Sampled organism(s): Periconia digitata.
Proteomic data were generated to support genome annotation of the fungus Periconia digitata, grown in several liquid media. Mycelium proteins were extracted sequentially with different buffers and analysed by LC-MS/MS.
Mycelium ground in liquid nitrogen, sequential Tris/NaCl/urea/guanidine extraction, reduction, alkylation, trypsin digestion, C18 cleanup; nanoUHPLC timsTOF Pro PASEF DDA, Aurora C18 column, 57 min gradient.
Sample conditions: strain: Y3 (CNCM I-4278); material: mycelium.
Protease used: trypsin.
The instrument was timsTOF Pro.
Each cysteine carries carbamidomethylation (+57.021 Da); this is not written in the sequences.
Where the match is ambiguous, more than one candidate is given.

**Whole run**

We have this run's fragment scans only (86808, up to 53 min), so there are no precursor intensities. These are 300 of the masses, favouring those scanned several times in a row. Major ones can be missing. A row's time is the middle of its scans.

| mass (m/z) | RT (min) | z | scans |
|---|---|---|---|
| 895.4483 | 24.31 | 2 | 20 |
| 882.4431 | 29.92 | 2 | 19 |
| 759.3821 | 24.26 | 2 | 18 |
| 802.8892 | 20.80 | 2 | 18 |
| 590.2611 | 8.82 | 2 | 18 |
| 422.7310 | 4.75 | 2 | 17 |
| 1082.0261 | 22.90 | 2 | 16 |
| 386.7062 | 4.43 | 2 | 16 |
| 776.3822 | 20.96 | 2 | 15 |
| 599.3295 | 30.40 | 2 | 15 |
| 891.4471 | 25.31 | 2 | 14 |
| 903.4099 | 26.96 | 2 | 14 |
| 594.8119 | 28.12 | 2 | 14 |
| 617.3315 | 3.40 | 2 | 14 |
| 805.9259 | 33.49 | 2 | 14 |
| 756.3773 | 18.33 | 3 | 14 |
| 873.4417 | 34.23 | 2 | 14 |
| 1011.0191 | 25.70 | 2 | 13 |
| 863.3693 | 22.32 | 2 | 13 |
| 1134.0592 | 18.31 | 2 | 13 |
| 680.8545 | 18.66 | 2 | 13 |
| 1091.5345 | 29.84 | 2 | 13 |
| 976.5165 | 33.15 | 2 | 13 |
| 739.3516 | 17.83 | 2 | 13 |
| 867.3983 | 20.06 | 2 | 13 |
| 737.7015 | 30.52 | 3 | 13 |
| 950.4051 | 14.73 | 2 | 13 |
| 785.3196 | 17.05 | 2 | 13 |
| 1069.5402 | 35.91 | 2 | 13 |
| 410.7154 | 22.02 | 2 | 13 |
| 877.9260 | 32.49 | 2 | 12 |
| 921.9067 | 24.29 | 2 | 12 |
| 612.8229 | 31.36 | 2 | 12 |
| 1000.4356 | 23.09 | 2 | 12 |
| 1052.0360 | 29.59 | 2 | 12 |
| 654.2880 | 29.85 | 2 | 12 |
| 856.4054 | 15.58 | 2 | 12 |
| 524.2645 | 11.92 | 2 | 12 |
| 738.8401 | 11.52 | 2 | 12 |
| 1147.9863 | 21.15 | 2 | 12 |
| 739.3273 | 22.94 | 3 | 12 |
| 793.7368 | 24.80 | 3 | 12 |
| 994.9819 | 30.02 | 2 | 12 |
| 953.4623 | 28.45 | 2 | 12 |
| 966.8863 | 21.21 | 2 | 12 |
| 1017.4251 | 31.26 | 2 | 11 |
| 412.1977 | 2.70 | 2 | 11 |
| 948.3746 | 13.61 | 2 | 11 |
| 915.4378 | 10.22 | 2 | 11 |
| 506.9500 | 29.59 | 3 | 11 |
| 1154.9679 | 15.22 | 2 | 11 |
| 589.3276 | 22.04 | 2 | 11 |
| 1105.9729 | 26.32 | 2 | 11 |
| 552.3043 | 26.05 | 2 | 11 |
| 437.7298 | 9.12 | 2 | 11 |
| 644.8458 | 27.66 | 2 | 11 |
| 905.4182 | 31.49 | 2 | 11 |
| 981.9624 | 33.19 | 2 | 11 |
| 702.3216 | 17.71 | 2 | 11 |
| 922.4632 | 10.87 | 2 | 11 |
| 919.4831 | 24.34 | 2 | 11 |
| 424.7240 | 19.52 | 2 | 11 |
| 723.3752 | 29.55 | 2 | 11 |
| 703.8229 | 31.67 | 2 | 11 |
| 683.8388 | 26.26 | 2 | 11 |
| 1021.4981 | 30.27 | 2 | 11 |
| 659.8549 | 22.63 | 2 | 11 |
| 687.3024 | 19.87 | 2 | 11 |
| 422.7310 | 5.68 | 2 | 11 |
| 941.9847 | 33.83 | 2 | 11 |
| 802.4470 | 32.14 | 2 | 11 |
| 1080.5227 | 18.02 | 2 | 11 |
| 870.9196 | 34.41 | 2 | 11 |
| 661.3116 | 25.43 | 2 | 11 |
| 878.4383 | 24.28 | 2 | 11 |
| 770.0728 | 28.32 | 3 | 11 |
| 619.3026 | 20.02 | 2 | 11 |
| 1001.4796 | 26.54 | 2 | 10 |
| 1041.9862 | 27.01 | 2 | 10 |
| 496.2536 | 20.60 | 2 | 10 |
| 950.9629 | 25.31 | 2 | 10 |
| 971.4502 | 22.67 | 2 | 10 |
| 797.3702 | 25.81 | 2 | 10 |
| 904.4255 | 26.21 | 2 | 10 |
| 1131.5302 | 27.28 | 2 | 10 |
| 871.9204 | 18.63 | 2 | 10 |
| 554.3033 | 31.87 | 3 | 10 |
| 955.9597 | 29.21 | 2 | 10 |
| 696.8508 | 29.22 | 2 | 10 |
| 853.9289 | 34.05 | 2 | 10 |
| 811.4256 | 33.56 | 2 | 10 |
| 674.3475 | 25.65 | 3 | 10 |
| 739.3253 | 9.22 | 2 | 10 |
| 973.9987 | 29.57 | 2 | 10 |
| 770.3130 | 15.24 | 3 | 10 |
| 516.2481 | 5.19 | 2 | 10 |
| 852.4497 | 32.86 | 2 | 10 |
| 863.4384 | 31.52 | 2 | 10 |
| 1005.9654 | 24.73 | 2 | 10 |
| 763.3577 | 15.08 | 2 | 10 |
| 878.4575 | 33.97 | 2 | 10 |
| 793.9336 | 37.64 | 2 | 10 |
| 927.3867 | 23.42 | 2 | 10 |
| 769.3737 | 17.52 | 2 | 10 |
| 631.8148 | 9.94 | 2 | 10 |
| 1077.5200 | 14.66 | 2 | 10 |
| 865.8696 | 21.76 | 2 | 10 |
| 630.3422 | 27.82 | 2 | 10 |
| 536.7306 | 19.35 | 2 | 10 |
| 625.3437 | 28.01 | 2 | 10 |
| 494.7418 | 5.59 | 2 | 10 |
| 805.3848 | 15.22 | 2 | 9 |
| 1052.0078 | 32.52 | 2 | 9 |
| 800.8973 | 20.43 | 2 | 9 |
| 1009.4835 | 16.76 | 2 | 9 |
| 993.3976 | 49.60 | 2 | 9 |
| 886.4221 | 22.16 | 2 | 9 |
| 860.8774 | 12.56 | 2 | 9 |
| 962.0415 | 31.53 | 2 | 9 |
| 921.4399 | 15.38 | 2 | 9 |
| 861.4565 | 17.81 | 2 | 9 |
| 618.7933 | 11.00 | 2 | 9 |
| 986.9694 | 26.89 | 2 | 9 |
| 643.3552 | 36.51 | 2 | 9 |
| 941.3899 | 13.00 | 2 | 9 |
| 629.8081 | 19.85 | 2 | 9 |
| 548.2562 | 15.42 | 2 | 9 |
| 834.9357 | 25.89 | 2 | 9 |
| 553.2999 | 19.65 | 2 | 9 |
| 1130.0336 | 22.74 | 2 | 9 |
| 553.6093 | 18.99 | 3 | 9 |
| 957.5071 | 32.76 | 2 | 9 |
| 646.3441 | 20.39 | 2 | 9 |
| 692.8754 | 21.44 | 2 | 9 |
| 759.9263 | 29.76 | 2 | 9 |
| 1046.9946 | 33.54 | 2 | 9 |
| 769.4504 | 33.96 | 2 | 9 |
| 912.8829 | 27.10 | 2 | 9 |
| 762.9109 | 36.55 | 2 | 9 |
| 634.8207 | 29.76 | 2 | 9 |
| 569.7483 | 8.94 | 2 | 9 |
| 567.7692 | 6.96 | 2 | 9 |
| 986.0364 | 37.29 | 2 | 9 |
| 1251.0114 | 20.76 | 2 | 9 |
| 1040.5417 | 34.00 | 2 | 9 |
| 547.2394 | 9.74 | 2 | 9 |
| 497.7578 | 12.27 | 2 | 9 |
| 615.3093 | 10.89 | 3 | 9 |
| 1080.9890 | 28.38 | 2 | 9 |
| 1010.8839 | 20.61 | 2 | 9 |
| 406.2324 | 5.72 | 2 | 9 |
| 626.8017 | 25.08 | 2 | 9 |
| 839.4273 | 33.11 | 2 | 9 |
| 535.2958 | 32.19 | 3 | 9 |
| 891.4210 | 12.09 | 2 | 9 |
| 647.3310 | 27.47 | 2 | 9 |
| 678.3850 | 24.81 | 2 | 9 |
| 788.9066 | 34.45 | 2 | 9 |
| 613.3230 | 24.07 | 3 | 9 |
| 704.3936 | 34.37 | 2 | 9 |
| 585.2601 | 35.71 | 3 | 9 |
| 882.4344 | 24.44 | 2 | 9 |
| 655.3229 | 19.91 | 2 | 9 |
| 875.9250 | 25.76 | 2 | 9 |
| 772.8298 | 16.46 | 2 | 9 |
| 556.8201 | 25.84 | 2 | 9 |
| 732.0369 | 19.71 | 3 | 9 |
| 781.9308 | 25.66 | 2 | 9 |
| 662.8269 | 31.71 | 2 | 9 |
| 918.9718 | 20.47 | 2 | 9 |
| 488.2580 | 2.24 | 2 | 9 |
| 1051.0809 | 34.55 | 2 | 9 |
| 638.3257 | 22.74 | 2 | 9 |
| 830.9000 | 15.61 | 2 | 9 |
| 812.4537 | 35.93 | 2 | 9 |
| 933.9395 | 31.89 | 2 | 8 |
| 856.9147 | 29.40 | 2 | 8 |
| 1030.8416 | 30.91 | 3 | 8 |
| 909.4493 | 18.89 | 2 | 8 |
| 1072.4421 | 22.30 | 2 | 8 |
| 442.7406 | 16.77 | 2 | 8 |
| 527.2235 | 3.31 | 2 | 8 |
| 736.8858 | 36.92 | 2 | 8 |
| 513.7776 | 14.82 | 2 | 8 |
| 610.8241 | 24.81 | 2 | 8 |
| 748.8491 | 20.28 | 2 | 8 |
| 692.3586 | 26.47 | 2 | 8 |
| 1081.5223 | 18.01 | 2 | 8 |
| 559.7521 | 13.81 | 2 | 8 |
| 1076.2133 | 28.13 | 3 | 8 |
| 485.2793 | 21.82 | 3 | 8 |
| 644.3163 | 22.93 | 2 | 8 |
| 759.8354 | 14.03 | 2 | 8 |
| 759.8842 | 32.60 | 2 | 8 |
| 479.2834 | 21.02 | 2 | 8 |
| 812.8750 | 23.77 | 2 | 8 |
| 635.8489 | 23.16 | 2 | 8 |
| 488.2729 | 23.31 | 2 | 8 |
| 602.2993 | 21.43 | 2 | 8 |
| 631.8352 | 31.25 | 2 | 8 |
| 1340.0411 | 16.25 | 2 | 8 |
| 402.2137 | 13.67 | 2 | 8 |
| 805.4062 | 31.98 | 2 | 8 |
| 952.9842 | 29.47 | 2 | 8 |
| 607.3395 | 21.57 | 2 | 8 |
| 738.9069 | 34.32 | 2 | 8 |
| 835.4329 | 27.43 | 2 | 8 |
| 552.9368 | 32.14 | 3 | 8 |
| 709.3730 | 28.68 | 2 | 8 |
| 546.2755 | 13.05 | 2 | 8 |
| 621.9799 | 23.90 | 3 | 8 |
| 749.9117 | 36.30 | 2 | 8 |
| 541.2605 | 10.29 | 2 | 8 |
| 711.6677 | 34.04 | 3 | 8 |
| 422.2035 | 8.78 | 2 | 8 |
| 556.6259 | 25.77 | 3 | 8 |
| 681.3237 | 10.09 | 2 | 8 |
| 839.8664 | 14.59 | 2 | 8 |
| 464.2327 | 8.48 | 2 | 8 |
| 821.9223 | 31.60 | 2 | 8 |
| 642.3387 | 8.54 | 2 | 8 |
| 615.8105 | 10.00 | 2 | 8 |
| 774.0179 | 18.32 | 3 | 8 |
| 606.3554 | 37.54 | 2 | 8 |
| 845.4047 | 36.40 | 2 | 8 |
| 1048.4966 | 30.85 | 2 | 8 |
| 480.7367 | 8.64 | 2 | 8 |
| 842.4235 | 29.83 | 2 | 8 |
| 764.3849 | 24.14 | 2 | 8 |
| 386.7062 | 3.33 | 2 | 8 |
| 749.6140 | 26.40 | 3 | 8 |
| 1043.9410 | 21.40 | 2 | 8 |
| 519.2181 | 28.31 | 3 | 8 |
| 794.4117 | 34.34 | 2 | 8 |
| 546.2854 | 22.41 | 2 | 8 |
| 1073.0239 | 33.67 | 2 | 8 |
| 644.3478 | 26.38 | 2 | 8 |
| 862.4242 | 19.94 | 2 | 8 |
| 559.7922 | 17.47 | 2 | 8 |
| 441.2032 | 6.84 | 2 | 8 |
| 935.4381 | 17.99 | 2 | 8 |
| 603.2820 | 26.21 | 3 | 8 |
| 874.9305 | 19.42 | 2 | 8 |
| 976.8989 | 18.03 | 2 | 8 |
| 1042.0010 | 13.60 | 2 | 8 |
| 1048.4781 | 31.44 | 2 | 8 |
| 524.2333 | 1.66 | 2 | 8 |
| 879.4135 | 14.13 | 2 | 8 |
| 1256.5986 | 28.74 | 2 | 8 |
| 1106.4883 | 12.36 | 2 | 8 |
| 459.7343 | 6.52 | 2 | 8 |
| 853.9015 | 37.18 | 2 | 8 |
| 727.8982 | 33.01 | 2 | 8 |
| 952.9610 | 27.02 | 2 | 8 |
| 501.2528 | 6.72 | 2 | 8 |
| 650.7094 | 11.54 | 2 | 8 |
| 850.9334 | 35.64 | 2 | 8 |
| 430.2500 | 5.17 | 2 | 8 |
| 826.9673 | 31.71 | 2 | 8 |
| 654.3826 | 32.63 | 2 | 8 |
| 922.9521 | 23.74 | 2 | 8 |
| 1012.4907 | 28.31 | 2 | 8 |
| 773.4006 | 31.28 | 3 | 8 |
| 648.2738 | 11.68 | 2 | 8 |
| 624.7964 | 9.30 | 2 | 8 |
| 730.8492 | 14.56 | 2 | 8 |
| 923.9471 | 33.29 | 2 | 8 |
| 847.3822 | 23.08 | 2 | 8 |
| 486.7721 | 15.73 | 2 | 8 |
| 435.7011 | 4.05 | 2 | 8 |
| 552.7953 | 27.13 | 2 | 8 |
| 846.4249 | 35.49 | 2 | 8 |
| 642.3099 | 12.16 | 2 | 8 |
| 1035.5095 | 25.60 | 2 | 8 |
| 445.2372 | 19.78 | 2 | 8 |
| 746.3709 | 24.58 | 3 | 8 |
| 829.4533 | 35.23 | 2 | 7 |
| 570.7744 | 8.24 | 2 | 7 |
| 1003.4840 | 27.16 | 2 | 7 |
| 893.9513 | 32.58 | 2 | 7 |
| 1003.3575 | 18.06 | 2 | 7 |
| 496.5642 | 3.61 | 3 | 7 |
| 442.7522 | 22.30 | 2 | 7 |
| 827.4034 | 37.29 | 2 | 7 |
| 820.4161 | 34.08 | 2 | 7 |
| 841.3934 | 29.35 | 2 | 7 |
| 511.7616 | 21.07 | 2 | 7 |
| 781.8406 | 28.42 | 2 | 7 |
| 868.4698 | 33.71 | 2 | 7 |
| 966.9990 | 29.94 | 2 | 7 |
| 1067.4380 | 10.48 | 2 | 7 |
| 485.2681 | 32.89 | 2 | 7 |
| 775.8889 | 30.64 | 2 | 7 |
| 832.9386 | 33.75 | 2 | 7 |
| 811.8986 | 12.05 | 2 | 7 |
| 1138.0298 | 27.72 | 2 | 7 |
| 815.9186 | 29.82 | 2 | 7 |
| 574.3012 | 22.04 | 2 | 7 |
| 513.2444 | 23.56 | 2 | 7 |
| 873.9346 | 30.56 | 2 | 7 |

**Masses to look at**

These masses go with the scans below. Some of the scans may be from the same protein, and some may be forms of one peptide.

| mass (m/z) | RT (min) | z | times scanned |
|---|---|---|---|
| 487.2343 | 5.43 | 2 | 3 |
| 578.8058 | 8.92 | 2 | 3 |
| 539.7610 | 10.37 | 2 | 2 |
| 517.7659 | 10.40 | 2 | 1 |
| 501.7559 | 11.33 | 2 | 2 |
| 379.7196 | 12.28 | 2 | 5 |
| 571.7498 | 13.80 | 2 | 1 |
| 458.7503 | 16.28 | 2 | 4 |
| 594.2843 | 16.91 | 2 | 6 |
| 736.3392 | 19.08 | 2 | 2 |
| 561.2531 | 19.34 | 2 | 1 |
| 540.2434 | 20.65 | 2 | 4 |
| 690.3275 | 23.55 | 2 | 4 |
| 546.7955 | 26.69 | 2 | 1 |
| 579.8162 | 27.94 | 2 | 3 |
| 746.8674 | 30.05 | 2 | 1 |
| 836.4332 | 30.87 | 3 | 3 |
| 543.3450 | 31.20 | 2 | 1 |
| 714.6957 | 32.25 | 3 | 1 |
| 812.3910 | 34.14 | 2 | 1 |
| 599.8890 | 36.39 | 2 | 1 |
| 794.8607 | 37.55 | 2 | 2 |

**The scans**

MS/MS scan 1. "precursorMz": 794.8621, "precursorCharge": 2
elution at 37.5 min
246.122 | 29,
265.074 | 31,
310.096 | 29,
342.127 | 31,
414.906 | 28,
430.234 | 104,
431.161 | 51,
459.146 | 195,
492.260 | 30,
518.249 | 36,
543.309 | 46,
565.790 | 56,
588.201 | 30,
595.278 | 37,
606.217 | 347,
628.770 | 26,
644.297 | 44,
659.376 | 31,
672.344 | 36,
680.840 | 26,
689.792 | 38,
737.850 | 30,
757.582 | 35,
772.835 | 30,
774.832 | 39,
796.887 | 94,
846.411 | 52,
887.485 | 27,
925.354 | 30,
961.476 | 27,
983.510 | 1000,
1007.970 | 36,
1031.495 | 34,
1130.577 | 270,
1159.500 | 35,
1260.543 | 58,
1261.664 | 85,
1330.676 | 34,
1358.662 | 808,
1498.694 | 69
Proposed sequence: DDPMFPEDVLTPGR (probable, 90%)
Source protein: Dienelactone hydrolase domain-containing protein (PDIGIT_LOCUS8249, A0A9W4UHM5)
Assigned peaks: 310.096 [b3-H2O]; 342.127 [internal-PED]; 430.234 [y4]; 459.146 [b4]; 492.260 [y9²⁺]; 565.790 [y10²⁺]; 588.201 [b5-H2O]; 606.217 [b5]; 983.510 [y9]; 1130.577 [y10]; 1159.500 [b10]; 1260.543 [b11]; 1358.662 [y12]

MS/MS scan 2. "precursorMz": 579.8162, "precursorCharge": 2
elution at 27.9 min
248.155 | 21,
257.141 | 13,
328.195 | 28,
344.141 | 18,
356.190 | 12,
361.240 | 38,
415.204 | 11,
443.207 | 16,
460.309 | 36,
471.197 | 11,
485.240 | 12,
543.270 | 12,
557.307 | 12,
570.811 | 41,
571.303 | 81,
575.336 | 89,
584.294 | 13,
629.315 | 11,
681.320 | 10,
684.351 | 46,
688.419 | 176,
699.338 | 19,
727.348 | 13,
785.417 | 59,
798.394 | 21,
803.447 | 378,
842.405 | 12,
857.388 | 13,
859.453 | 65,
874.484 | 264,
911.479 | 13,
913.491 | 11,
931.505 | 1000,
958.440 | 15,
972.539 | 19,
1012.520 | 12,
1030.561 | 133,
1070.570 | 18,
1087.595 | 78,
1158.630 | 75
Proposed sequence: AGVGADIDVLTK (secure, 99%)
Source protein: Uncharacterized protein (PDIGIT_LOCUS15482, A0A9W4XZE0)
Assigned peaks: 248.155 [y2]; 328.195 [a5]; 344.141 [internal-DID]; 356.190 [b5]; 361.240 [y3]; 443.207 [internal-DIDV]; 460.309 [y4]; 570.811 [precursor-H2O²⁺]; 571.303 [precursor-NH3²⁺]; 575.336 [y5]; 584.294 [b7]; 681.320 [b8-H2O]; 688.419 [y6]; 798.394 [b9]; 803.447 [y7]; 874.484 [y8]; 911.479 [b10]; 913.491 [y9-H2O]; 931.505 [y9]; 1012.520 [b11]; 1030.561 [y10]; 1070.570 [y11-NH3]; 1087.595 [y11]; 1158.630 [precursor]

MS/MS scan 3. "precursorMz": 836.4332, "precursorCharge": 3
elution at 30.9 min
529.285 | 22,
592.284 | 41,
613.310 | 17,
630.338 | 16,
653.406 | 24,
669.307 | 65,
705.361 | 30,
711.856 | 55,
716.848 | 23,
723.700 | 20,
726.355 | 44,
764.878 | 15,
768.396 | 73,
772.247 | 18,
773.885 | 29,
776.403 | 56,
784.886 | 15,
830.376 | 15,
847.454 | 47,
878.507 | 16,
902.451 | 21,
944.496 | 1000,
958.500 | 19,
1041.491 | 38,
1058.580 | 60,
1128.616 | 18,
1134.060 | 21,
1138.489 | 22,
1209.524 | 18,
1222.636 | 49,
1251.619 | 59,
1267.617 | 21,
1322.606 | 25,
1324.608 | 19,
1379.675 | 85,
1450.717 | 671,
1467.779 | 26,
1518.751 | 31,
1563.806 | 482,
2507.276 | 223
Proposed sequence: IKPGSEDSPEPIEAIPAAIETNTK (probable, 90%)
Source protein: Uncharacterized protein (PDIGIT_LOCUS15482, A0A9W4XZE0)
Assigned peaks: 529.285 [y10²⁺]; 592.284 [y5]; 705.361 [y6]; 716.848 [b14-H2O²⁺]; 773.885 [b15-NH3²⁺]; 776.403 [y7]; 847.454 [y8]; 944.496 [y9]; 958.500 [b19²⁺]; 1128.616 [y11]; 1379.675 [b13]; 1450.717 [b14]; 1467.779 [y14]; 1563.806 [b15]; 2507.276 [precursor]

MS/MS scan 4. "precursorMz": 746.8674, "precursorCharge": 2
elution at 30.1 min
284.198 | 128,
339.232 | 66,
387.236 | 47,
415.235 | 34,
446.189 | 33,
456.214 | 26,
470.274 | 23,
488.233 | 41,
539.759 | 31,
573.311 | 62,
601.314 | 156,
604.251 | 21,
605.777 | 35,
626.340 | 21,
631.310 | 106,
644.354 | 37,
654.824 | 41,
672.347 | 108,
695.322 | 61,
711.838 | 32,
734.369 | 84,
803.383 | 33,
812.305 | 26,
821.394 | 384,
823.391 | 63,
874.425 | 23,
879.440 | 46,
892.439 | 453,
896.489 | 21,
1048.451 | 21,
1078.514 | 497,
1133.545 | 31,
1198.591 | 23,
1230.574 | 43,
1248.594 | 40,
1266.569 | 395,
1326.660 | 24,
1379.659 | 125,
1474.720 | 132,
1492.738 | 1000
Proposed sequence: LLGMWASGTTNVDK (secure, 99%)
Source protein: Uncharacterized protein (PDIGIT_LOCUS15482, A0A9W4XZE0)
Assigned peaks: 284.198 [b3]; 415.235 [b4]; 488.233 [internal-LGMW]; 539.759 [y10²⁺]; 601.314 [b5]; 644.354 [a6]; 672.347 [b6]; 734.369 [y7]; 803.383 [y8-H2O]; 821.394 [y8]; 874.425 [y9-H2O]; 892.439 [y9]; 1078.514 [y10]; 1266.569 [y12]; 1379.659 [y13]; 1492.738 [precursor]

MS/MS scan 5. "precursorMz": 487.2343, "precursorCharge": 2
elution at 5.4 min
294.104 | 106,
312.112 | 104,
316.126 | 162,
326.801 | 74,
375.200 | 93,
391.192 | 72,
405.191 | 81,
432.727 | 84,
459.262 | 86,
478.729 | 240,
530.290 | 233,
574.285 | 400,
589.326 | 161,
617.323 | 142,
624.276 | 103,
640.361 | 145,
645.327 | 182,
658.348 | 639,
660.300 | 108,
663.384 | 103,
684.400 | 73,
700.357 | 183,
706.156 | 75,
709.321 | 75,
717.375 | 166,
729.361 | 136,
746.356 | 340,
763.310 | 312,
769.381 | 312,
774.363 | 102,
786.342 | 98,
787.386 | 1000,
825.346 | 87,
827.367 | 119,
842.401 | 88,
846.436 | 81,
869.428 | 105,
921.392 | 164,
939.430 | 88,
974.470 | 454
Proposed sequence: WEQAQPSK (secure, 99%)
Source protein: Uncharacterized protein (PDIGIT_LOCUS15482, A0A9W4XZE0)
Assigned peaks: 316.126 [b2]; 459.262 [y4]; 478.729 [precursor-NH3²⁺]; 530.290 [y5]; 658.348 [y6]; 769.381 [y7-H2O]; 787.386 [y7]; 827.367 [b7]

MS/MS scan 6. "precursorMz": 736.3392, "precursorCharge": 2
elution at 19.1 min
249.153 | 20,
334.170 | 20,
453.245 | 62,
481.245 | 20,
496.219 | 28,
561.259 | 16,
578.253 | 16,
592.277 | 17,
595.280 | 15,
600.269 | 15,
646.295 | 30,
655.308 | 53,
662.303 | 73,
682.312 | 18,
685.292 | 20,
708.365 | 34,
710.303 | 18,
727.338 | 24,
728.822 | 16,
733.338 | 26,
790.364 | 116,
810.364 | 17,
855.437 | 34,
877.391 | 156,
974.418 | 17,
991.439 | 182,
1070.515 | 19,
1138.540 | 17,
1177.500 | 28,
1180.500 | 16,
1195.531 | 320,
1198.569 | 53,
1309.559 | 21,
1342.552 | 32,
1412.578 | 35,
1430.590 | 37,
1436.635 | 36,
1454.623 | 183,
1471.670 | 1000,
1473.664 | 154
Proposed sequence: YLGFNSGATNDQGK (secure, 99%)
Source protein: Uncharacterized protein (PDIGIT_LOCUS15482, A0A9W4XZE0)
Assigned peaks: 249.153 [a2]; 334.170 [b3]; 453.245 [a4]; 481.245 [b4]; 496.219 [y10²⁺]; 561.259 [y5]; 578.253 [b5-NH3]; 595.280 [b5]; 646.295 [y13-NH3²⁺]; 662.303 [y6]; 682.312 [b6]; 727.338 [precursor-H2O²⁺]; 733.338 [y7]; 790.364 [y8]; 810.364 [b8]; 877.391 [y9]; 974.418 [y10-NH3]; 991.439 [y10]; 1177.500 [y12-H2O]; 1195.531 [y12]; 1471.670 [precursor]

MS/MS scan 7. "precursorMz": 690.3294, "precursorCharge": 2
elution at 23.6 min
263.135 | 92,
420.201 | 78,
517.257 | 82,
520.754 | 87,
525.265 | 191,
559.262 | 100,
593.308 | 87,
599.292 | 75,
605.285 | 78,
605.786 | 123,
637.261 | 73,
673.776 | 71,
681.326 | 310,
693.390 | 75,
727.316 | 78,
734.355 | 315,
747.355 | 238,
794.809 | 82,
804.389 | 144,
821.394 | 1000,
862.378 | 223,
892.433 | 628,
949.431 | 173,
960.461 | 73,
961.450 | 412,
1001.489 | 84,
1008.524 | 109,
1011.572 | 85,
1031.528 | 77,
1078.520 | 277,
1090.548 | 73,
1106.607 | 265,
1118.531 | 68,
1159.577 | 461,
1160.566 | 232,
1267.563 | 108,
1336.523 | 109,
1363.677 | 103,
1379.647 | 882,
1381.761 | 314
Compared with scan 4, this peptide measures about 113.08 Da lighter. Recurring here: that scan's y7, y8, y9 and y10. Shifted by that mass: scan 4's b6 to 559.262 (b5 here).
Proposed sequence: LGMWASGTTNVDK (secure, 99%)
Source protein: Uncharacterized protein (PDIGIT_LOCUS15482, A0A9W4XZE0)
Assigned peaks: 559.262 [b5]; 605.285 [y11²⁺]; 681.326 [precursor-H2O²⁺]; 734.355 [y7]; 804.389 [y8-NH3]; 821.394 [y8]; 892.433 [y9]; 1078.520 [y10]; 1118.531 [b11]; 1379.647 [precursor]

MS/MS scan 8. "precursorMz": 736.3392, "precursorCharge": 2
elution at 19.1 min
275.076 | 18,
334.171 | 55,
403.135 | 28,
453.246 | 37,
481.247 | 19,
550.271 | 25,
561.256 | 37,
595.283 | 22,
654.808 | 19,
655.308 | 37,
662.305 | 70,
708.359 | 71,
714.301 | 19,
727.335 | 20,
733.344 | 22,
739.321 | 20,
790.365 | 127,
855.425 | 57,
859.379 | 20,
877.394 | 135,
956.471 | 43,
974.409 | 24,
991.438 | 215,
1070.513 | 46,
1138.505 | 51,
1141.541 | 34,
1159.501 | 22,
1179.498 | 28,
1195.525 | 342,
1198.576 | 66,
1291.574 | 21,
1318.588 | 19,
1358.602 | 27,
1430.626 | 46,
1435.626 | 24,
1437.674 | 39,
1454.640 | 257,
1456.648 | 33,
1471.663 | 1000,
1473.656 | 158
Same precursor as scan 6 and at about the same time. The peaks in common include that scan's b5, y5, y6, y7, y8, y9, y10 and y12.
Proposed sequence: YLGFNSGATNDQGK (secure, 99%)
Source protein: Uncharacterized protein (PDIGIT_LOCUS15482, A0A9W4XZE0)
Assigned peaks: 334.171 [b3]; 561.256 [y5]; 595.283 [b5]; 654.808 [y13²⁺]; 662.305 [y6]; 727.335 [precursor-H2O²⁺]; 733.344 [y7]; 790.365 [y8]; 859.379 [y9-H2O]; 877.394 [y9]; 974.409 [y10-NH3]; 991.438 [y10]; 1138.505 [y11]; 1195.525 [y12]; 1291.574 [y13-NH3]; 1471.663 [precursor]

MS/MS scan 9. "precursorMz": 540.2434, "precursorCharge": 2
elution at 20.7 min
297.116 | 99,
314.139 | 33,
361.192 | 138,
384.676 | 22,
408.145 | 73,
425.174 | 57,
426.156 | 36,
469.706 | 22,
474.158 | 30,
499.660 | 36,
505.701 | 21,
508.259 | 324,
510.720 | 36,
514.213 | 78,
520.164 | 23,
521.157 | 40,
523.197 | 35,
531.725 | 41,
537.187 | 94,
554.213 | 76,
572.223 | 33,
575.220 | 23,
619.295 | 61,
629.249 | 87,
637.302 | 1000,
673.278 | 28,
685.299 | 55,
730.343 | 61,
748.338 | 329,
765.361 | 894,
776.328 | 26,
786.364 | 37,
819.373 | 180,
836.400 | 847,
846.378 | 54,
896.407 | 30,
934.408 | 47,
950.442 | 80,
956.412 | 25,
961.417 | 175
Proposed sequence: ENAQEFWR (secure, 99%)
Source protein: Uncharacterized protein (PDIGIT_LOCUS15482, A0A9W4XZE0)
Assigned peaks: 297.116 [b3-H2O]; 361.192 [y2]; 425.174 [b4-H2O]; 426.156 [b4-NH3]; 508.259 [y3]; 531.725 [precursor-NH3²⁺]; 554.213 [b5-H2O]; 572.223 [b5]; 619.295 [y4-H2O]; 637.302 [y4]; 748.338 [y5-NH3]; 765.361 [y5]; 819.373 [y6-NH3]; 836.400 [y6]; 950.442 [y7]

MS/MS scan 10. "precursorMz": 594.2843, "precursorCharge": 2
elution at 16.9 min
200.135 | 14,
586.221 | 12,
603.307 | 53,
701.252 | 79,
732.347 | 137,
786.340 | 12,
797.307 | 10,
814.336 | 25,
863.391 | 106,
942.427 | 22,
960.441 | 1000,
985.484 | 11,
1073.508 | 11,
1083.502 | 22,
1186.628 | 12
Proposed sequence: NIPMEGGNDIK (probable, 90%)
Source protein: Uncharacterized protein (PDIGIT_LOCUS15482, A0A9W4XZE0)
Assigned peaks: 603.307 [y6]; 732.347 [y7]; 863.391 [y8]; 942.427 [y9-H2O]; 960.441 [y9]

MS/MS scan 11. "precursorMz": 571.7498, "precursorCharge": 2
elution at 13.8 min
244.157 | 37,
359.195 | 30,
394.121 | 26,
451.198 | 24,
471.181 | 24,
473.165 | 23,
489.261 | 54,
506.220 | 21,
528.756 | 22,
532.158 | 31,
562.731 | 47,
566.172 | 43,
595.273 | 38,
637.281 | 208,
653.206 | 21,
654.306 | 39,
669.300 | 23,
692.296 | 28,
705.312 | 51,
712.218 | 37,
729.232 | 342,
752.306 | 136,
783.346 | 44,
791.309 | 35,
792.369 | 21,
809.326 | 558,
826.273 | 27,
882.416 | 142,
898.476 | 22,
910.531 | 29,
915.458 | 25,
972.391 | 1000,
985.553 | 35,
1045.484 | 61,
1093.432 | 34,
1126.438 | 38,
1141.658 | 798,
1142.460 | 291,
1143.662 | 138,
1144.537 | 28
Proposed sequence: AVYGDYDDPK (secure, 99%)
Source protein: Dienelactone hydrolase domain-containing protein (PDIGIT_LOCUS8249, A0A9W4UHM5)
Assigned peaks: 359.195 [y3]; 394.121 [internal-DYD]; 506.220 [b5]; 637.281 [y5]; 752.306 [y6]; 791.309 [y7-H2O]; 809.326 [y7]; 972.391 [y8]

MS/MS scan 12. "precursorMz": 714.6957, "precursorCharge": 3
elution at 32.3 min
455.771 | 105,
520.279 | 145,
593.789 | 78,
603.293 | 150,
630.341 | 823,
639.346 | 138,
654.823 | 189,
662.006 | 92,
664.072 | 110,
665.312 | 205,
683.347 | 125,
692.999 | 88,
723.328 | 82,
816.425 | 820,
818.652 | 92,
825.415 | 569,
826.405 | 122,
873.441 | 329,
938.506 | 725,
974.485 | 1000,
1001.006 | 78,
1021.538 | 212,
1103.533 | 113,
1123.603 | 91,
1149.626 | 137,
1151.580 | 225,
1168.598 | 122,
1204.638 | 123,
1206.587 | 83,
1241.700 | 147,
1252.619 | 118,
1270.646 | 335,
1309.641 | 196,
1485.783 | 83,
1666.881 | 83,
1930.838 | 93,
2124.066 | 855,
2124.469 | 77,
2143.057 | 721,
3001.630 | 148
Proposed sequence: AAGDKPVWITETGWPVTGEK (probable, 90%)
Source protein: Uncharacterized protein (PDIGIT_LOCUS15482, A0A9W4XZE0)
Assigned peaks: 520.279 [b10²⁺]; 593.789 [y11-H2O²⁺]; 630.341 [y6]; 639.346 [b7]; 654.823 [b13-H2O²⁺]; 816.425 [y7]; 825.415 [b8]; 873.441 [y8]; 938.506 [b9]; 974.485 [y9]; 1021.538 [b10-H2O]; 1103.533 [y10]; 1151.580 [b11-NH3]; 1168.598 [b11]; 1252.619 [b12-NH3]; 1309.641 [b13-NH3]

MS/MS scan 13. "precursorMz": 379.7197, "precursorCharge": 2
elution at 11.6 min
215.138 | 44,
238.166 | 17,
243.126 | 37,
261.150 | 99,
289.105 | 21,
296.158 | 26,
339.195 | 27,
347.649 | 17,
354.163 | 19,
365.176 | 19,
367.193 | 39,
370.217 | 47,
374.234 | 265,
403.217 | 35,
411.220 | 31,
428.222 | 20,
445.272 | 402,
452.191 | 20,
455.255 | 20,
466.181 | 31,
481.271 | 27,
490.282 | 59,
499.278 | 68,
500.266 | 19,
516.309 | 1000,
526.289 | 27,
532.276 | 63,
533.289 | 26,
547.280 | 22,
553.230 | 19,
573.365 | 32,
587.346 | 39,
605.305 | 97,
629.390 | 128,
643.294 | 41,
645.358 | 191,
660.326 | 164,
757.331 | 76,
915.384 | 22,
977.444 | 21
Proposed sequence: ELAALNK (favoured, 75%) / something else (outside chance, 25%)
Source protein: Uncharacterized protein (PDIGIT_LOCUS15482, A0A9W4XZE0), if the peptide is right
Assigned peaks: 215.138 [a2]; 296.158 [b3-H2O]; 367.193 [b4-H2O]; 374.234 [y3]; 445.272 [y4]; 499.278 [y5-NH3]; 516.309 [y5]; 629.390 [y6]

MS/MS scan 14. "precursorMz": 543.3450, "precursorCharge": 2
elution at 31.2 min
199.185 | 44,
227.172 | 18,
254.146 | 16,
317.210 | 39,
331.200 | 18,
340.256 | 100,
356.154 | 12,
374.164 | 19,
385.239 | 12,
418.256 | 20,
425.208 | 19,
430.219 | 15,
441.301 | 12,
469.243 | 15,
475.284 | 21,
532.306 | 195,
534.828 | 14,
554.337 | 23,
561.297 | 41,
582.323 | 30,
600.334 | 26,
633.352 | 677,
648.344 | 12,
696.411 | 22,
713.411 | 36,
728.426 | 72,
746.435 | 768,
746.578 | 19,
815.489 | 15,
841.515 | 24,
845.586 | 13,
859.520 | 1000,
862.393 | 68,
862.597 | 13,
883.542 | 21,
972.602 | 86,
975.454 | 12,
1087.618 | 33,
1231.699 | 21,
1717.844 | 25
Proposed sequence: LLLLTGGTGIK (secure, 99%)
Source protein: Dienelactone hydrolase domain-containing protein (PDIGIT_LOCUS8249, A0A9W4UHM5)
Assigned peaks: 227.172 [b2]; 340.256 [b3]; 385.239 [internal-LLTG]; 441.301 [internal-LLLT]; 475.284 [y5]; 532.306 [y6]; 534.828 [precursor-NH3²⁺]; 633.352 [y7]; 728.426 [y8-H2O]; 746.435 [y8]; 841.515 [y9-H2O]; 859.520 [y9]; 972.602 [y10]

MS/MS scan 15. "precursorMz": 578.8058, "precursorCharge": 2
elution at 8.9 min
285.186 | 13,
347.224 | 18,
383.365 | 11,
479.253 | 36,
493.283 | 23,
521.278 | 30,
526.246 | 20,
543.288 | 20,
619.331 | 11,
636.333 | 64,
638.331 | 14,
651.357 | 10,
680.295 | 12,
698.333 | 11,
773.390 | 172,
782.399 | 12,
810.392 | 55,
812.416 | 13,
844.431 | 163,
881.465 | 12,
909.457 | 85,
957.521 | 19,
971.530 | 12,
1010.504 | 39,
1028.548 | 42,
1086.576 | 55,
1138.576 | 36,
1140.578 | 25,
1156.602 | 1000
Proposed sequence: AGAIAHGTMVTK (secure, 99%)
Source protein: Dienelactone hydrolase domain-containing protein (PDIGIT_LOCUS8249, A0A9W4UHM5)
Assigned peaks: 347.224 [y3]; 479.253 [y9²⁺]; 493.283 [a6]; 521.278 [b6]; 543.288 [y11²⁺]; 636.333 [y6]; 773.390 [y7]; 810.392 [b9]; 844.431 [y8]; 881.465 [a10]; 909.457 [b10]; 957.521 [y9]; 1010.504 [b11]; 1028.548 [y10]; 1156.602 [precursor]

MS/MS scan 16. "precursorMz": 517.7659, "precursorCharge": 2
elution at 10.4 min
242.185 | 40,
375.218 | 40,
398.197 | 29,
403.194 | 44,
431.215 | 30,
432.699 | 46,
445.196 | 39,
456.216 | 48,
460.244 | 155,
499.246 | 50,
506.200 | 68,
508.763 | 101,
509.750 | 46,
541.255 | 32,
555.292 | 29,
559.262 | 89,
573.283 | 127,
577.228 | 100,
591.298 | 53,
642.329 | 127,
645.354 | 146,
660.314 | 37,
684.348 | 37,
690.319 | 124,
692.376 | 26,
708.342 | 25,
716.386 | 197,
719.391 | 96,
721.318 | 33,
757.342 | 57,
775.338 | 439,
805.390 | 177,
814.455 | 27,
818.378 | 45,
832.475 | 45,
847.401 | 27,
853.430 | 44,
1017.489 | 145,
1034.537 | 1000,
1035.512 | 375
Proposed sequence: DSLKDTDLK (secure, 99%)
Source protein: Uncharacterized protein (PDIGIT_LOCUS15482, A0A9W4XZE0)
Assigned peaks: 242.185 [y2-H2O]; 375.218 [y3]; 508.763 [precursor-H2O²⁺]; 541.255 [b5-H2O]; 559.262 [b5]; 573.283 [y5-H2O]; 591.298 [y5]; 660.314 [b6]; 719.391 [y6]; 757.342 [b7-H2O]; 775.338 [b7]; 814.455 [y7-H2O]; 832.475 [y7]

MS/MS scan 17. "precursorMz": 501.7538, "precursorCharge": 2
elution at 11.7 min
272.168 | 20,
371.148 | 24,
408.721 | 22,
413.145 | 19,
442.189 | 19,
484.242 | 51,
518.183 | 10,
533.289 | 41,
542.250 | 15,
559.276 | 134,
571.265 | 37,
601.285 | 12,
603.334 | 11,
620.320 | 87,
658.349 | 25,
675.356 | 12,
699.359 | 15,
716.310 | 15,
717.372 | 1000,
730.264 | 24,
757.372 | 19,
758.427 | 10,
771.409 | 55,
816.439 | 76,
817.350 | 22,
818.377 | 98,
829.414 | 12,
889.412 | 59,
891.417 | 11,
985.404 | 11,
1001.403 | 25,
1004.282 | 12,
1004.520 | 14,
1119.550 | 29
Proposed sequence: GEVPSGELSK (probable, 90%)
Source protein: Dienelactone hydrolase domain-containing protein (PDIGIT_LOCUS8249, A0A9W4UHM5)
Assigned peaks: 408.721 [y8²⁺]; 533.289 [y5]; 571.265 [internal-PSGELS]; 620.320 [y6]; 699.359 [y7-H2O]; 717.372 [y7]; 816.439 [y8]

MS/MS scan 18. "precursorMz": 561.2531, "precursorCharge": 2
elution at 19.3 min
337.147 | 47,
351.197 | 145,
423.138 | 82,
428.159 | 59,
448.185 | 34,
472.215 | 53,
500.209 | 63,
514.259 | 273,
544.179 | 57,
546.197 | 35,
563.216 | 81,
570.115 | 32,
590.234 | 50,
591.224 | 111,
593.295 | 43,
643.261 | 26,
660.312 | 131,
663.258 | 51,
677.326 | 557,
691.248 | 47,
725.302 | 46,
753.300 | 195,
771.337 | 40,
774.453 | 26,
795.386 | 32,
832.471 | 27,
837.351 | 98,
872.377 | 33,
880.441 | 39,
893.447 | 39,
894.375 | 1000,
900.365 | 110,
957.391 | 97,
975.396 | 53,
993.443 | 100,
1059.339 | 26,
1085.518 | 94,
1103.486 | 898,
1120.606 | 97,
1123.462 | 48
Proposed sequence: QVGCYYFGK (secure, 99%)
Source protein: Uncharacterized protein (PDIGIT_LOCUS15482, A0A9W4XZE0)
Assigned peaks: 351.197 [y3]; 428.159 [b4-NH3]; 514.259 [y4]; 544.179 [internal-GCYY]; 590.234 [b5-H2O]; 591.224 [b5-NH3]; 677.326 [y5]; 753.300 [b6-H2O]; 837.351 [y6]; 894.375 [y7]; 900.365 [b7-H2O]; 957.391 [b8-H2O]; 975.396 [b8]; 993.443 [y8]

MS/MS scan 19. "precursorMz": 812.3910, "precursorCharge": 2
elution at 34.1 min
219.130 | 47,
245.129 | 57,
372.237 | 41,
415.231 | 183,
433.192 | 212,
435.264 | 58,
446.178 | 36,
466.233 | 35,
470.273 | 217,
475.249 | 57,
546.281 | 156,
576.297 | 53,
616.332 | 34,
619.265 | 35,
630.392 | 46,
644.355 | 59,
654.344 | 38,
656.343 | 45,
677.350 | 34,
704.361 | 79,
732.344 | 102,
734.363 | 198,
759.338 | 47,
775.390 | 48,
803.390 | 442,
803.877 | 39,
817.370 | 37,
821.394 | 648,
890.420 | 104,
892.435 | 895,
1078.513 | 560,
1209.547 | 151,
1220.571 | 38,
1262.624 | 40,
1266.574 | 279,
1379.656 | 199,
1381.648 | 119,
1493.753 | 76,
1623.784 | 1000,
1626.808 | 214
Against scan 4, this peptide measures about 131.05 Da heavier. Recurring here: that scan's y7, y8, y9, y10, y12 and y13. Shifted by that mass: scan 4's b4 to 546.281 (b5 here), b5 to 732.344 (b6 here), b6 to 803.390 (b7 here).
Proposed sequence: MLLGMWASGTTNVDK (secure, 99%)
Source protein: Uncharacterized protein (PDIGIT_LOCUS15482, A0A9W4XZE0)
Assigned peaks: 245.129 [b2]; 415.231 [b4]; 475.249 [y4]; 546.281 [b5]; 576.297 [y5]; 677.350 [y6]; 704.361 [a6]; 732.344 [b6]; 734.363 [y7]; 775.390 [a7]; 803.390 [b7]; 803.877 [precursor-NH3²⁺]; 821.394 [y8]; 890.420 [b8]; 892.435 [y9]; 1078.513 [y10]; 1209.547 [y11]; 1266.574 [y12]; 1379.656 [y13]; 1623.784 [precursor]

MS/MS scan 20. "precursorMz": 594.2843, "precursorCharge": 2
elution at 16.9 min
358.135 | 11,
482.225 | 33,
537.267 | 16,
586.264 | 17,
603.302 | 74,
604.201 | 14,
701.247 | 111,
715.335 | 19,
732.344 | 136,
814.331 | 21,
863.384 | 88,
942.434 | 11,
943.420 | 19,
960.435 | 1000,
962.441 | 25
The same precursor as scan 10 and at about the same time. Recurring here: that scan's y6, y7, y8 and y9.
Proposed sequence: NIPMEGGNDIK (secure, 99%)
Source protein: Uncharacterized protein (PDIGIT_LOCUS15482, A0A9W4XZE0)
Assigned peaks: 537.267 [y10²⁺]; 603.302 [y6]; 732.344 [y7]; 863.384 [y8]; 960.435 [y9]

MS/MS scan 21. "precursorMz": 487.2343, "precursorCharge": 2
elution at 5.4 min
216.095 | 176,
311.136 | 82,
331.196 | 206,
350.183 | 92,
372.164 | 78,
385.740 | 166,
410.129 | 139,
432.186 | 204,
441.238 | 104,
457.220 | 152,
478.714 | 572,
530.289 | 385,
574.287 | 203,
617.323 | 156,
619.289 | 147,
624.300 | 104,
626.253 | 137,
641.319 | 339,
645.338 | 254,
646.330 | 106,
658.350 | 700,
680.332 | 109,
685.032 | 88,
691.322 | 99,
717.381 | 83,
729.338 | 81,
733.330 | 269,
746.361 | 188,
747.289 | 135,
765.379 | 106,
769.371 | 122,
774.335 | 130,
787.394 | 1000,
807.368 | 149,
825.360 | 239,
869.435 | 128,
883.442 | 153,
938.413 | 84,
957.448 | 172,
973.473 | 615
The same precursor as scan 5 and at about the same time. Shared peaks include scan 5's y5, y6 and y7.
Proposed sequence: WEQAQPSK (secure, 98%)
Source protein: Uncharacterized protein (PDIGIT_LOCUS15482, A0A9W4XZE0)
Assigned peaks: 331.196 [y3]; 441.238 [y4-H2O]; 530.289 [y5]; 626.253 [b5-NH3]; 641.319 [y6-NH3]; 658.350 [y6]; 769.371 [y7-H2O]; 787.394 [y7]; 973.473 [precursor]

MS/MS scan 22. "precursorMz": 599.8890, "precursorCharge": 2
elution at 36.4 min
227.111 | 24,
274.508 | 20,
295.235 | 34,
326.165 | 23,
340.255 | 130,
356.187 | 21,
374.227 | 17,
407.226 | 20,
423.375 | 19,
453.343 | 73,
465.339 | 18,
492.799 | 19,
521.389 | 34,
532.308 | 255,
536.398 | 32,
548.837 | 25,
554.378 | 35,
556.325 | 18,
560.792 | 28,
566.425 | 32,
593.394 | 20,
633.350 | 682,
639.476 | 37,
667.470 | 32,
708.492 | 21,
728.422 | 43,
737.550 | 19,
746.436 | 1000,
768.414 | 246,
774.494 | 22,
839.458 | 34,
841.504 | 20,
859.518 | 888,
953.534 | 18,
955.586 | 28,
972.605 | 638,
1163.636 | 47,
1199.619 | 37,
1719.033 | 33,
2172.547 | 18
Against scan 14, the neutral mass is about 113.09 Da heavier. Shared peaks include that scan's b3, y6, y7, y8, y9 and y10.
Proposed sequence: LLLLLTGGTGIK (probable, 90%)
Source protein: Dienelactone hydrolase domain-containing protein (PDIGIT_LOCUS8249, A0A9W4UHM5)
Assigned peaks: 340.255 [b3]; 453.343 [b4]; 532.308 [y6]; 566.425 [b5]; 633.350 [y7]; 639.476 [a6]; 667.470 [b6]; 728.422 [y8-H2O]; 746.436 [y8]; 841.504 [y9-H2O]; 859.518 [y9]; 955.586 [y10-NH3]; 972.605 [y10]

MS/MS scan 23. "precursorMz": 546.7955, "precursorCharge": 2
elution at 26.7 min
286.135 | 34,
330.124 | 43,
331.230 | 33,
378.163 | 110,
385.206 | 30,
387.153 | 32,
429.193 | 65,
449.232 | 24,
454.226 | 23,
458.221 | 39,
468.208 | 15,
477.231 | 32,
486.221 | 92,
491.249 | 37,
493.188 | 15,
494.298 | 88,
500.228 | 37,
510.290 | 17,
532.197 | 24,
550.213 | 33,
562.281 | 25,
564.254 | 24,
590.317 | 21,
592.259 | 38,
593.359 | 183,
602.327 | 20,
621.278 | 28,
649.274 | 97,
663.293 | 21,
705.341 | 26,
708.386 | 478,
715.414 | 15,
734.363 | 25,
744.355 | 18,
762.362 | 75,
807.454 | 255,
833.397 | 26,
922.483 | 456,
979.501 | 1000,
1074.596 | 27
Proposed sequence: LGDVDVYIAK (secure, 99%)
Source protein: Dienelactone hydrolase domain-containing protein (PDIGIT_LOCUS8249, A0A9W4UHM5)
Assigned peaks: 286.135 [b3]; 330.124 [internal-DVD]; 331.230 [y3]; 378.163 [internal-DVY]; 385.206 [b4]; 429.193 [internal-DVDV]; 477.231 [internal-VDVY]; 491.249 [internal-DVYI]; 494.298 [y4]; 500.228 [b5]; 593.359 [y5]; 708.386 [y6]; 734.363 [a7]; 744.355 [b7-H2O]; 762.362 [b7]; 807.454 [y7]; 922.483 [y8]; 979.501 [y9]

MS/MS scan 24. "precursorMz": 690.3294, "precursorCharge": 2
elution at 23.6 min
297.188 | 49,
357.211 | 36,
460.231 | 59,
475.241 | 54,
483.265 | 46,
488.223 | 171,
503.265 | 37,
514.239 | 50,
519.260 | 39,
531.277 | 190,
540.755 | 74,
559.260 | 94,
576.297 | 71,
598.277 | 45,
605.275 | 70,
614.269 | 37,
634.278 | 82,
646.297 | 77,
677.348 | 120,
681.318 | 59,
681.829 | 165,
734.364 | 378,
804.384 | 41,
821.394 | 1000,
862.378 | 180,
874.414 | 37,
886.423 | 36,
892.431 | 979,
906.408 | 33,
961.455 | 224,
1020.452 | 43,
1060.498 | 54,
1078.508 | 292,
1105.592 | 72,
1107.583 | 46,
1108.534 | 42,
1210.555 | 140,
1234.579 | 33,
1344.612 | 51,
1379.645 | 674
Same precursor as scan 7 and at about the same time. Shared peaks include that scan's b5, y7, y8, y9, y10 and y11²⁺.
Proposed sequence: LGMWASGTTNVDK (secure, 99%)
Source protein: Uncharacterized protein (PDIGIT_LOCUS15482, A0A9W4XZE0)
Assigned peaks: 460.231 [a4]; 475.241 [y4]; 488.223 [b4]; 559.260 [b5]; 576.297 [y5]; 605.275 [y11²⁺]; 646.297 [b6]; 677.348 [y6]; 681.318 [precursor-H2O²⁺]; 681.829 [precursor-NH3²⁺]; 734.364 [y7]; 804.384 [b8]; 821.394 [y8]; 874.414 [y9-H2O]; 892.431 [y9]; 1060.498 [y10-H2O]; 1078.508 [y10]; 1379.645 [precursor]

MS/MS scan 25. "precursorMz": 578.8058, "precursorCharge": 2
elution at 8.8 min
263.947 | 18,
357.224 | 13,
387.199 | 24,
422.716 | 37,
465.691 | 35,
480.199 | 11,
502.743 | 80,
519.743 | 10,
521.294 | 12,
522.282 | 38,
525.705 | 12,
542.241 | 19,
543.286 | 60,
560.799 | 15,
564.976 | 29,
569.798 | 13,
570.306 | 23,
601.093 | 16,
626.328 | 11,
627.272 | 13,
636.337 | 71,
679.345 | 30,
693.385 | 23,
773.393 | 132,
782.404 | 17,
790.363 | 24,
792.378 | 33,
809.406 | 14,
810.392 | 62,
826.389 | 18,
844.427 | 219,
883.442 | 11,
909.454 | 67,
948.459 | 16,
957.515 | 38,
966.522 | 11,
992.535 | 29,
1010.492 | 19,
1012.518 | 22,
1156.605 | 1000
Same precursor as scan 15 and at about the same time. The peaks in common include that scan's b9, b10, b11, y6, y7, y8, y9 and y11²⁺.
Proposed sequence: AGAIAHGTMVTK (secure, 99%)
Source protein: Dienelactone hydrolase domain-containing protein (PDIGIT_LOCUS8249, A0A9W4UHM5)
Assigned peaks: 387.199 [y7²⁺]; 422.716 [y8²⁺]; 543.286 [y11²⁺]; 569.798 [precursor-H2O²⁺]; 636.337 [y6]; 679.345 [b8]; 773.393 [y7]; 792.378 [b9-H2O]; 810.392 [b9]; 844.427 [y8]; 909.454 [b10]; 957.515 [y9]; 1010.492 [b11]; 1156.605 [precursor]

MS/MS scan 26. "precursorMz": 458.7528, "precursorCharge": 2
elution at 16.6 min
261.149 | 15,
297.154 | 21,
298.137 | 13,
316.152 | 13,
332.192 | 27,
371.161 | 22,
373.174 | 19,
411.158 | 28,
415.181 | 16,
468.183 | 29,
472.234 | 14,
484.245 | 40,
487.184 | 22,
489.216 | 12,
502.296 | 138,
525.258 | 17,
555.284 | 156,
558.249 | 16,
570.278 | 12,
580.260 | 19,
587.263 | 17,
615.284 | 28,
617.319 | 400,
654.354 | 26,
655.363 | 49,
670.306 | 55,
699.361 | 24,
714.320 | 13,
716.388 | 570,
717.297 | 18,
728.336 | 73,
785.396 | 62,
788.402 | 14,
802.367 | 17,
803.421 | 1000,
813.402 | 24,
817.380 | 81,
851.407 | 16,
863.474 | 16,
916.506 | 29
Proposed sequence: ISVDGIANK (secure, 99%)
Source protein: Uncharacterized protein (PDIGIT_LOCUS15482, A0A9W4XZE0)
Assigned peaks: 261.149 [y2]; 332.192 [y3]; 472.234 [b5]; 502.296 [y5]; 617.319 [y6]; 699.361 [y7-NH3]; 716.388 [y7]; 785.396 [y8-H2O]; 803.421 [y8]; 916.506 [precursor]

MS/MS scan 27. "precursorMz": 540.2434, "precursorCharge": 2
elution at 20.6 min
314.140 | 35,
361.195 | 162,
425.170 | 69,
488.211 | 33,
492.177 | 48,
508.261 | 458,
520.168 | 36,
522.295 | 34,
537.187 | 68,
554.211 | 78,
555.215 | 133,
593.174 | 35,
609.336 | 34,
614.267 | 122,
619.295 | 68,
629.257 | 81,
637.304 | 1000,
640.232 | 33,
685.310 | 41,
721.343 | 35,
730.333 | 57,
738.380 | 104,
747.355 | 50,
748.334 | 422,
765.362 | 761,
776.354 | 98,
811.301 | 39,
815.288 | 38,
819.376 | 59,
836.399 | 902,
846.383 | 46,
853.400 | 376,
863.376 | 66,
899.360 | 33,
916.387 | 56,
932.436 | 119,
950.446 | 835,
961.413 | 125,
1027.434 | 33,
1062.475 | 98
The same precursor as scan 9 and at about the same time. The peaks in common include that scan's y2, y3, y4, y5, y6 and y7.
Proposed sequence: ENAQEFWR (secure, 99%)
Source protein: Uncharacterized protein (PDIGIT_LOCUS15482, A0A9W4XZE0)
Assigned peaks: 361.195 [y2]; 425.170 [b4-H2O]; 508.261 [y3]; 554.211 [b5-H2O]; 619.295 [y4-H2O]; 637.304 [y4]; 747.355 [y5-H2O]; 748.334 [y5-NH3]; 765.362 [y5]; 819.376 [y6-NH3]; 836.399 [y6]; 932.436 [y7-H2O]; 950.446 [y7]

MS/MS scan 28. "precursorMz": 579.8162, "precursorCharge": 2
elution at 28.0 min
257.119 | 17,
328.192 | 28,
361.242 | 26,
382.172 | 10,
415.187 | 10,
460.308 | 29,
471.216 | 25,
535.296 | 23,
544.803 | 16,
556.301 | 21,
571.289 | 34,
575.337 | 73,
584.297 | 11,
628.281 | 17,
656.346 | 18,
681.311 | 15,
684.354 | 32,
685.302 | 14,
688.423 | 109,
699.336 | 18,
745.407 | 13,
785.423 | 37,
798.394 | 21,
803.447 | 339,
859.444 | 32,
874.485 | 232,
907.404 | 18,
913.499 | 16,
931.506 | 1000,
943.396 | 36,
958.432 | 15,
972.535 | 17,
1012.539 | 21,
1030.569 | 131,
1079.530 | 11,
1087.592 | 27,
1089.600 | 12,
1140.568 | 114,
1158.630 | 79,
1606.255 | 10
Same precursor as scan 2 and at about the same time. Shared peaks include scan 2's y4, y5, y6, y7, y8, y9, y10 and y11.
Proposed sequence: AGVGADIDVLTK (secure, 99%)
Source protein: Uncharacterized protein (PDIGIT_LOCUS15482, A0A9W4XZE0)
Assigned peaks: 361.242 [y3]; 460.308 [y4]; 471.216 [b6]; 535.296 [y11-H2O²⁺]; 575.337 [y5]; 584.297 [b7]; 681.311 [b8-H2O]; 688.423 [y6]; 699.336 [b8]; 798.394 [b9]; 803.447 [y7]; 874.485 [y8]; 913.499 [y9-H2O]; 931.506 [y9]; 1012.539 [b11]; 1030.569 [y10]; 1087.592 [y11]; 1158.630 [precursor]

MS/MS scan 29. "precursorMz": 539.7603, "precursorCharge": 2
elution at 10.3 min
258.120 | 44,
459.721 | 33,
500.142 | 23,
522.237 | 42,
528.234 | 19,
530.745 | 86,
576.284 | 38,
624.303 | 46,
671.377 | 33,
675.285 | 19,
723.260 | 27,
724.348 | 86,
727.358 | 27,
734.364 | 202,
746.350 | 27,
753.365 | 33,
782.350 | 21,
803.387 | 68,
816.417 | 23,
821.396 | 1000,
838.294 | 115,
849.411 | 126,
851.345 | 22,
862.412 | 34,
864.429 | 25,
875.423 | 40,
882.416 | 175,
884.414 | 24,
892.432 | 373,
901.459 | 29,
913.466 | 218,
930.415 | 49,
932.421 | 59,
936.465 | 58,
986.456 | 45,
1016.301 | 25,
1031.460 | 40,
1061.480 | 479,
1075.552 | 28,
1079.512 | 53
Compared with scan 7, this peptide measures about 301.14 Da lighter. Shared peaks include scan 7's y7, y8 and y9. Shifted by that mass: scan 7's b5 to 258.120 (b2 here).
Proposed sequence: WASGTTNVDK (favoured, 80%) / something else (outside chance, 20%)
Source protein: Uncharacterized protein (PDIGIT_LOCUS15482, A0A9W4XZE0), if the peptide is right
Assigned peaks: 258.120 [b2]; 734.364 [y7]; 803.387 [y8-H2O]; 821.396 [y8]; 892.432 [y9]

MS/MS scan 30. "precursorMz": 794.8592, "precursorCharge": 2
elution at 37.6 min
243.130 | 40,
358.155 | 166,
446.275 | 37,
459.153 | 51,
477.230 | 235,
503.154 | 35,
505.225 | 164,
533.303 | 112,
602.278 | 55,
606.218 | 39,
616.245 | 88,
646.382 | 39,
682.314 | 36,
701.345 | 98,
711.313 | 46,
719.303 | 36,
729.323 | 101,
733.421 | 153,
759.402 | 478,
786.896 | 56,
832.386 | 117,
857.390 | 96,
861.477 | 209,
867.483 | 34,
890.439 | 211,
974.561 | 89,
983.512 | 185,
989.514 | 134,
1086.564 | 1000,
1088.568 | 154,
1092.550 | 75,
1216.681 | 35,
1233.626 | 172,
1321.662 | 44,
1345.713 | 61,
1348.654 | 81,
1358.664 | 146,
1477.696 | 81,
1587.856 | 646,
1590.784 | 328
The same precursor as scan 1 and at about the same time. Shared peaks include scan 1's b4, b5, y9 and y12.
Proposed sequence: DDPMFPEDVLTPGR (uncertain, 60%) / something else (uncertain, 40%)
Source protein: Dienelactone hydrolase domain-containing protein (PDIGIT_LOCUS8249, A0A9W4UHM5), if the peptide is right
Assigned peaks: 459.153 [b4]; 606.218 [b5]; 983.512 [y9]; 1358.664 [y12]
Probable second peptide in the scan: DEEELLQSLSGTIR, 2+, precursor 795.39. Ions: 446.275 [y4]; 533.303 [y5]; 616.245 [b5]; 733.421 [y7]; 857.390 [b7]; 861.477 [y8]; 974.561 [y9]

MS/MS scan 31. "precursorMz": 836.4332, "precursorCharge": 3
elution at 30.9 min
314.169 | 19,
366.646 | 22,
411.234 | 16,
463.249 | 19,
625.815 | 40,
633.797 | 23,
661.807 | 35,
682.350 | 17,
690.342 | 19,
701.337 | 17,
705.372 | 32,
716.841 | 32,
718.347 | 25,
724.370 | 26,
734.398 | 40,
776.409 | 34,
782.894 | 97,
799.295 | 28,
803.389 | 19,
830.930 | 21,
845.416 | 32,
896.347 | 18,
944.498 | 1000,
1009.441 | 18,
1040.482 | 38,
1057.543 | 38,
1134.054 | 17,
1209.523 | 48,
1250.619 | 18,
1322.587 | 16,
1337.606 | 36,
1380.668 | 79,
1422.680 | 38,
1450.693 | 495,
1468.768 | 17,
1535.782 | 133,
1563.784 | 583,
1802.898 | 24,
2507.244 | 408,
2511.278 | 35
Same precursor as scan 3 and at about the same time. Recurring here: that scan's b14, b15, y6, y7 and y9.
Proposed sequence: IKPGSEDSPEPIEAIPAAIETNTK (probable, 90%)
Source protein: Uncharacterized protein (PDIGIT_LOCUS15482, A0A9W4XZE0)
Assigned peaks: 314.169 [internal-IEA]; 463.249 [y4]; 625.815 [b12²⁺]; 690.342 [b13²⁺]; 705.372 [y6]; 716.841 [b14-H2O²⁺]; 734.398 [y14²⁺]; 776.409 [y7]; 830.930 [b16²⁺]; 944.498 [y9]; 1040.482 [b10]; 1250.619 [b12]; 1450.693 [b14]; 1535.782 [a15]; 1563.784 [b15]; 1802.898 [b18]

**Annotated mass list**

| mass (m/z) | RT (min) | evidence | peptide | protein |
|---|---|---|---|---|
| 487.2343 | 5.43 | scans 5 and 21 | WEQAQPSK | Uncharacterized protein (A0A9W4XZE0) |
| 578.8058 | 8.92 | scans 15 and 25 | AGAIAHGTMVTK | Dienelactone hydrolase domain-containing protein (A0A9W4UHM5) |
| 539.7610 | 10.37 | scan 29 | WASGTTNVDK (uncertain) | Uncharacterized protein (A0A9W4XZE0), if the peptide is right |
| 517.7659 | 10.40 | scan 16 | DSLKDTDLK | Uncharacterized protein (A0A9W4XZE0) |
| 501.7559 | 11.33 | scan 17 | GEVPSGELSK | Dienelactone hydrolase domain-containing protein (A0A9W4UHM5) |
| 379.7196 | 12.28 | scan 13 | ELAALNK (uncertain) | Uncharacterized protein (A0A9W4XZE0), if the peptide is right |
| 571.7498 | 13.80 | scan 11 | AVYGDYDDPK | Dienelactone hydrolase domain-containing protein (A0A9W4UHM5) |
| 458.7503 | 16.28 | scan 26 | ISVDGIANK | Uncharacterized protein (A0A9W4XZE0) |
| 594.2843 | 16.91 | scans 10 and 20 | NIPMEGGNDIK | Uncharacterized protein (A0A9W4XZE0) |
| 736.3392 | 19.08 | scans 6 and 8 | YLGFNSGATNDQGK | Uncharacterized protein (A0A9W4XZE0) |
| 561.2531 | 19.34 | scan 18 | QVGCYYFGK | Uncharacterized protein (A0A9W4XZE0) |
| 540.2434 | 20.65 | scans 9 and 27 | ENAQEFWR | Uncharacterized protein (A0A9W4XZE0) |
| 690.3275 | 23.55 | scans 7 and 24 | LGMWASGTTNVDK | Uncharacterized protein (A0A9W4XZE0) |
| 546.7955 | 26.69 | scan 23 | LGDVDVYIAK | Dienelactone hydrolase domain-containing protein (A0A9W4UHM5) |
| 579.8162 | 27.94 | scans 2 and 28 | AGVGADIDVLTK | Uncharacterized protein (A0A9W4XZE0) |
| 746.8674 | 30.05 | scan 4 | LLGMWASGTTNVDK | Uncharacterized protein (A0A9W4XZE0) |
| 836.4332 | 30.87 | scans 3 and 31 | IKPGSEDSPEPIEAIPAAIETNTK | Uncharacterized protein (A0A9W4XZE0) |
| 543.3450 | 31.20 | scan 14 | LLLLTGGTGIK | Dienelactone hydrolase domain-containing protein (A0A9W4UHM5) |
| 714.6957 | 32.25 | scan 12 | AAGDKPVWITETGWPVTGEK | Uncharacterized protein (A0A9W4XZE0) |
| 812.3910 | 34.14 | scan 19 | MLLGMWASGTTNVDK | Uncharacterized protein (A0A9W4XZE0) |
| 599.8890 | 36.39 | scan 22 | LLLLLTGGTGIK | Dienelactone hydrolase domain-containing protein (A0A9W4UHM5) |
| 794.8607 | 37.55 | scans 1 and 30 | DDPMFPEDVLTPGR | Dienelactone hydrolase domain-containing protein (A0A9W4UHM5) |

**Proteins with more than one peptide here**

- Scans 1, 11, 14, 15, 17, 22, 23 and 25: 7 peptides of Dienelactone hydrolase domain-containing protein (PDIGIT_LOCUS8249, A0A9W4UHM5). These scans cover residues 53-72, 83-94, 238-249, 266-279 and 302-311 of its 330 residues. Scan 30 may belong here too.
- Scans 2, 3, 4, 5, 6, 7, 8, 9, 10, 12, 16, 18, 19, 20, 21, 24, 26, 27, 28 and 31: 13 peptides of Uncharacterized protein (PDIGIT_LOCUS15482, A0A9W4XZE0). These scans cover residues 23-36, 69-107, 140-160, 167-175, 216-226 and 242-286 of its 414 residues. Scans 13 and 29 may belong here too.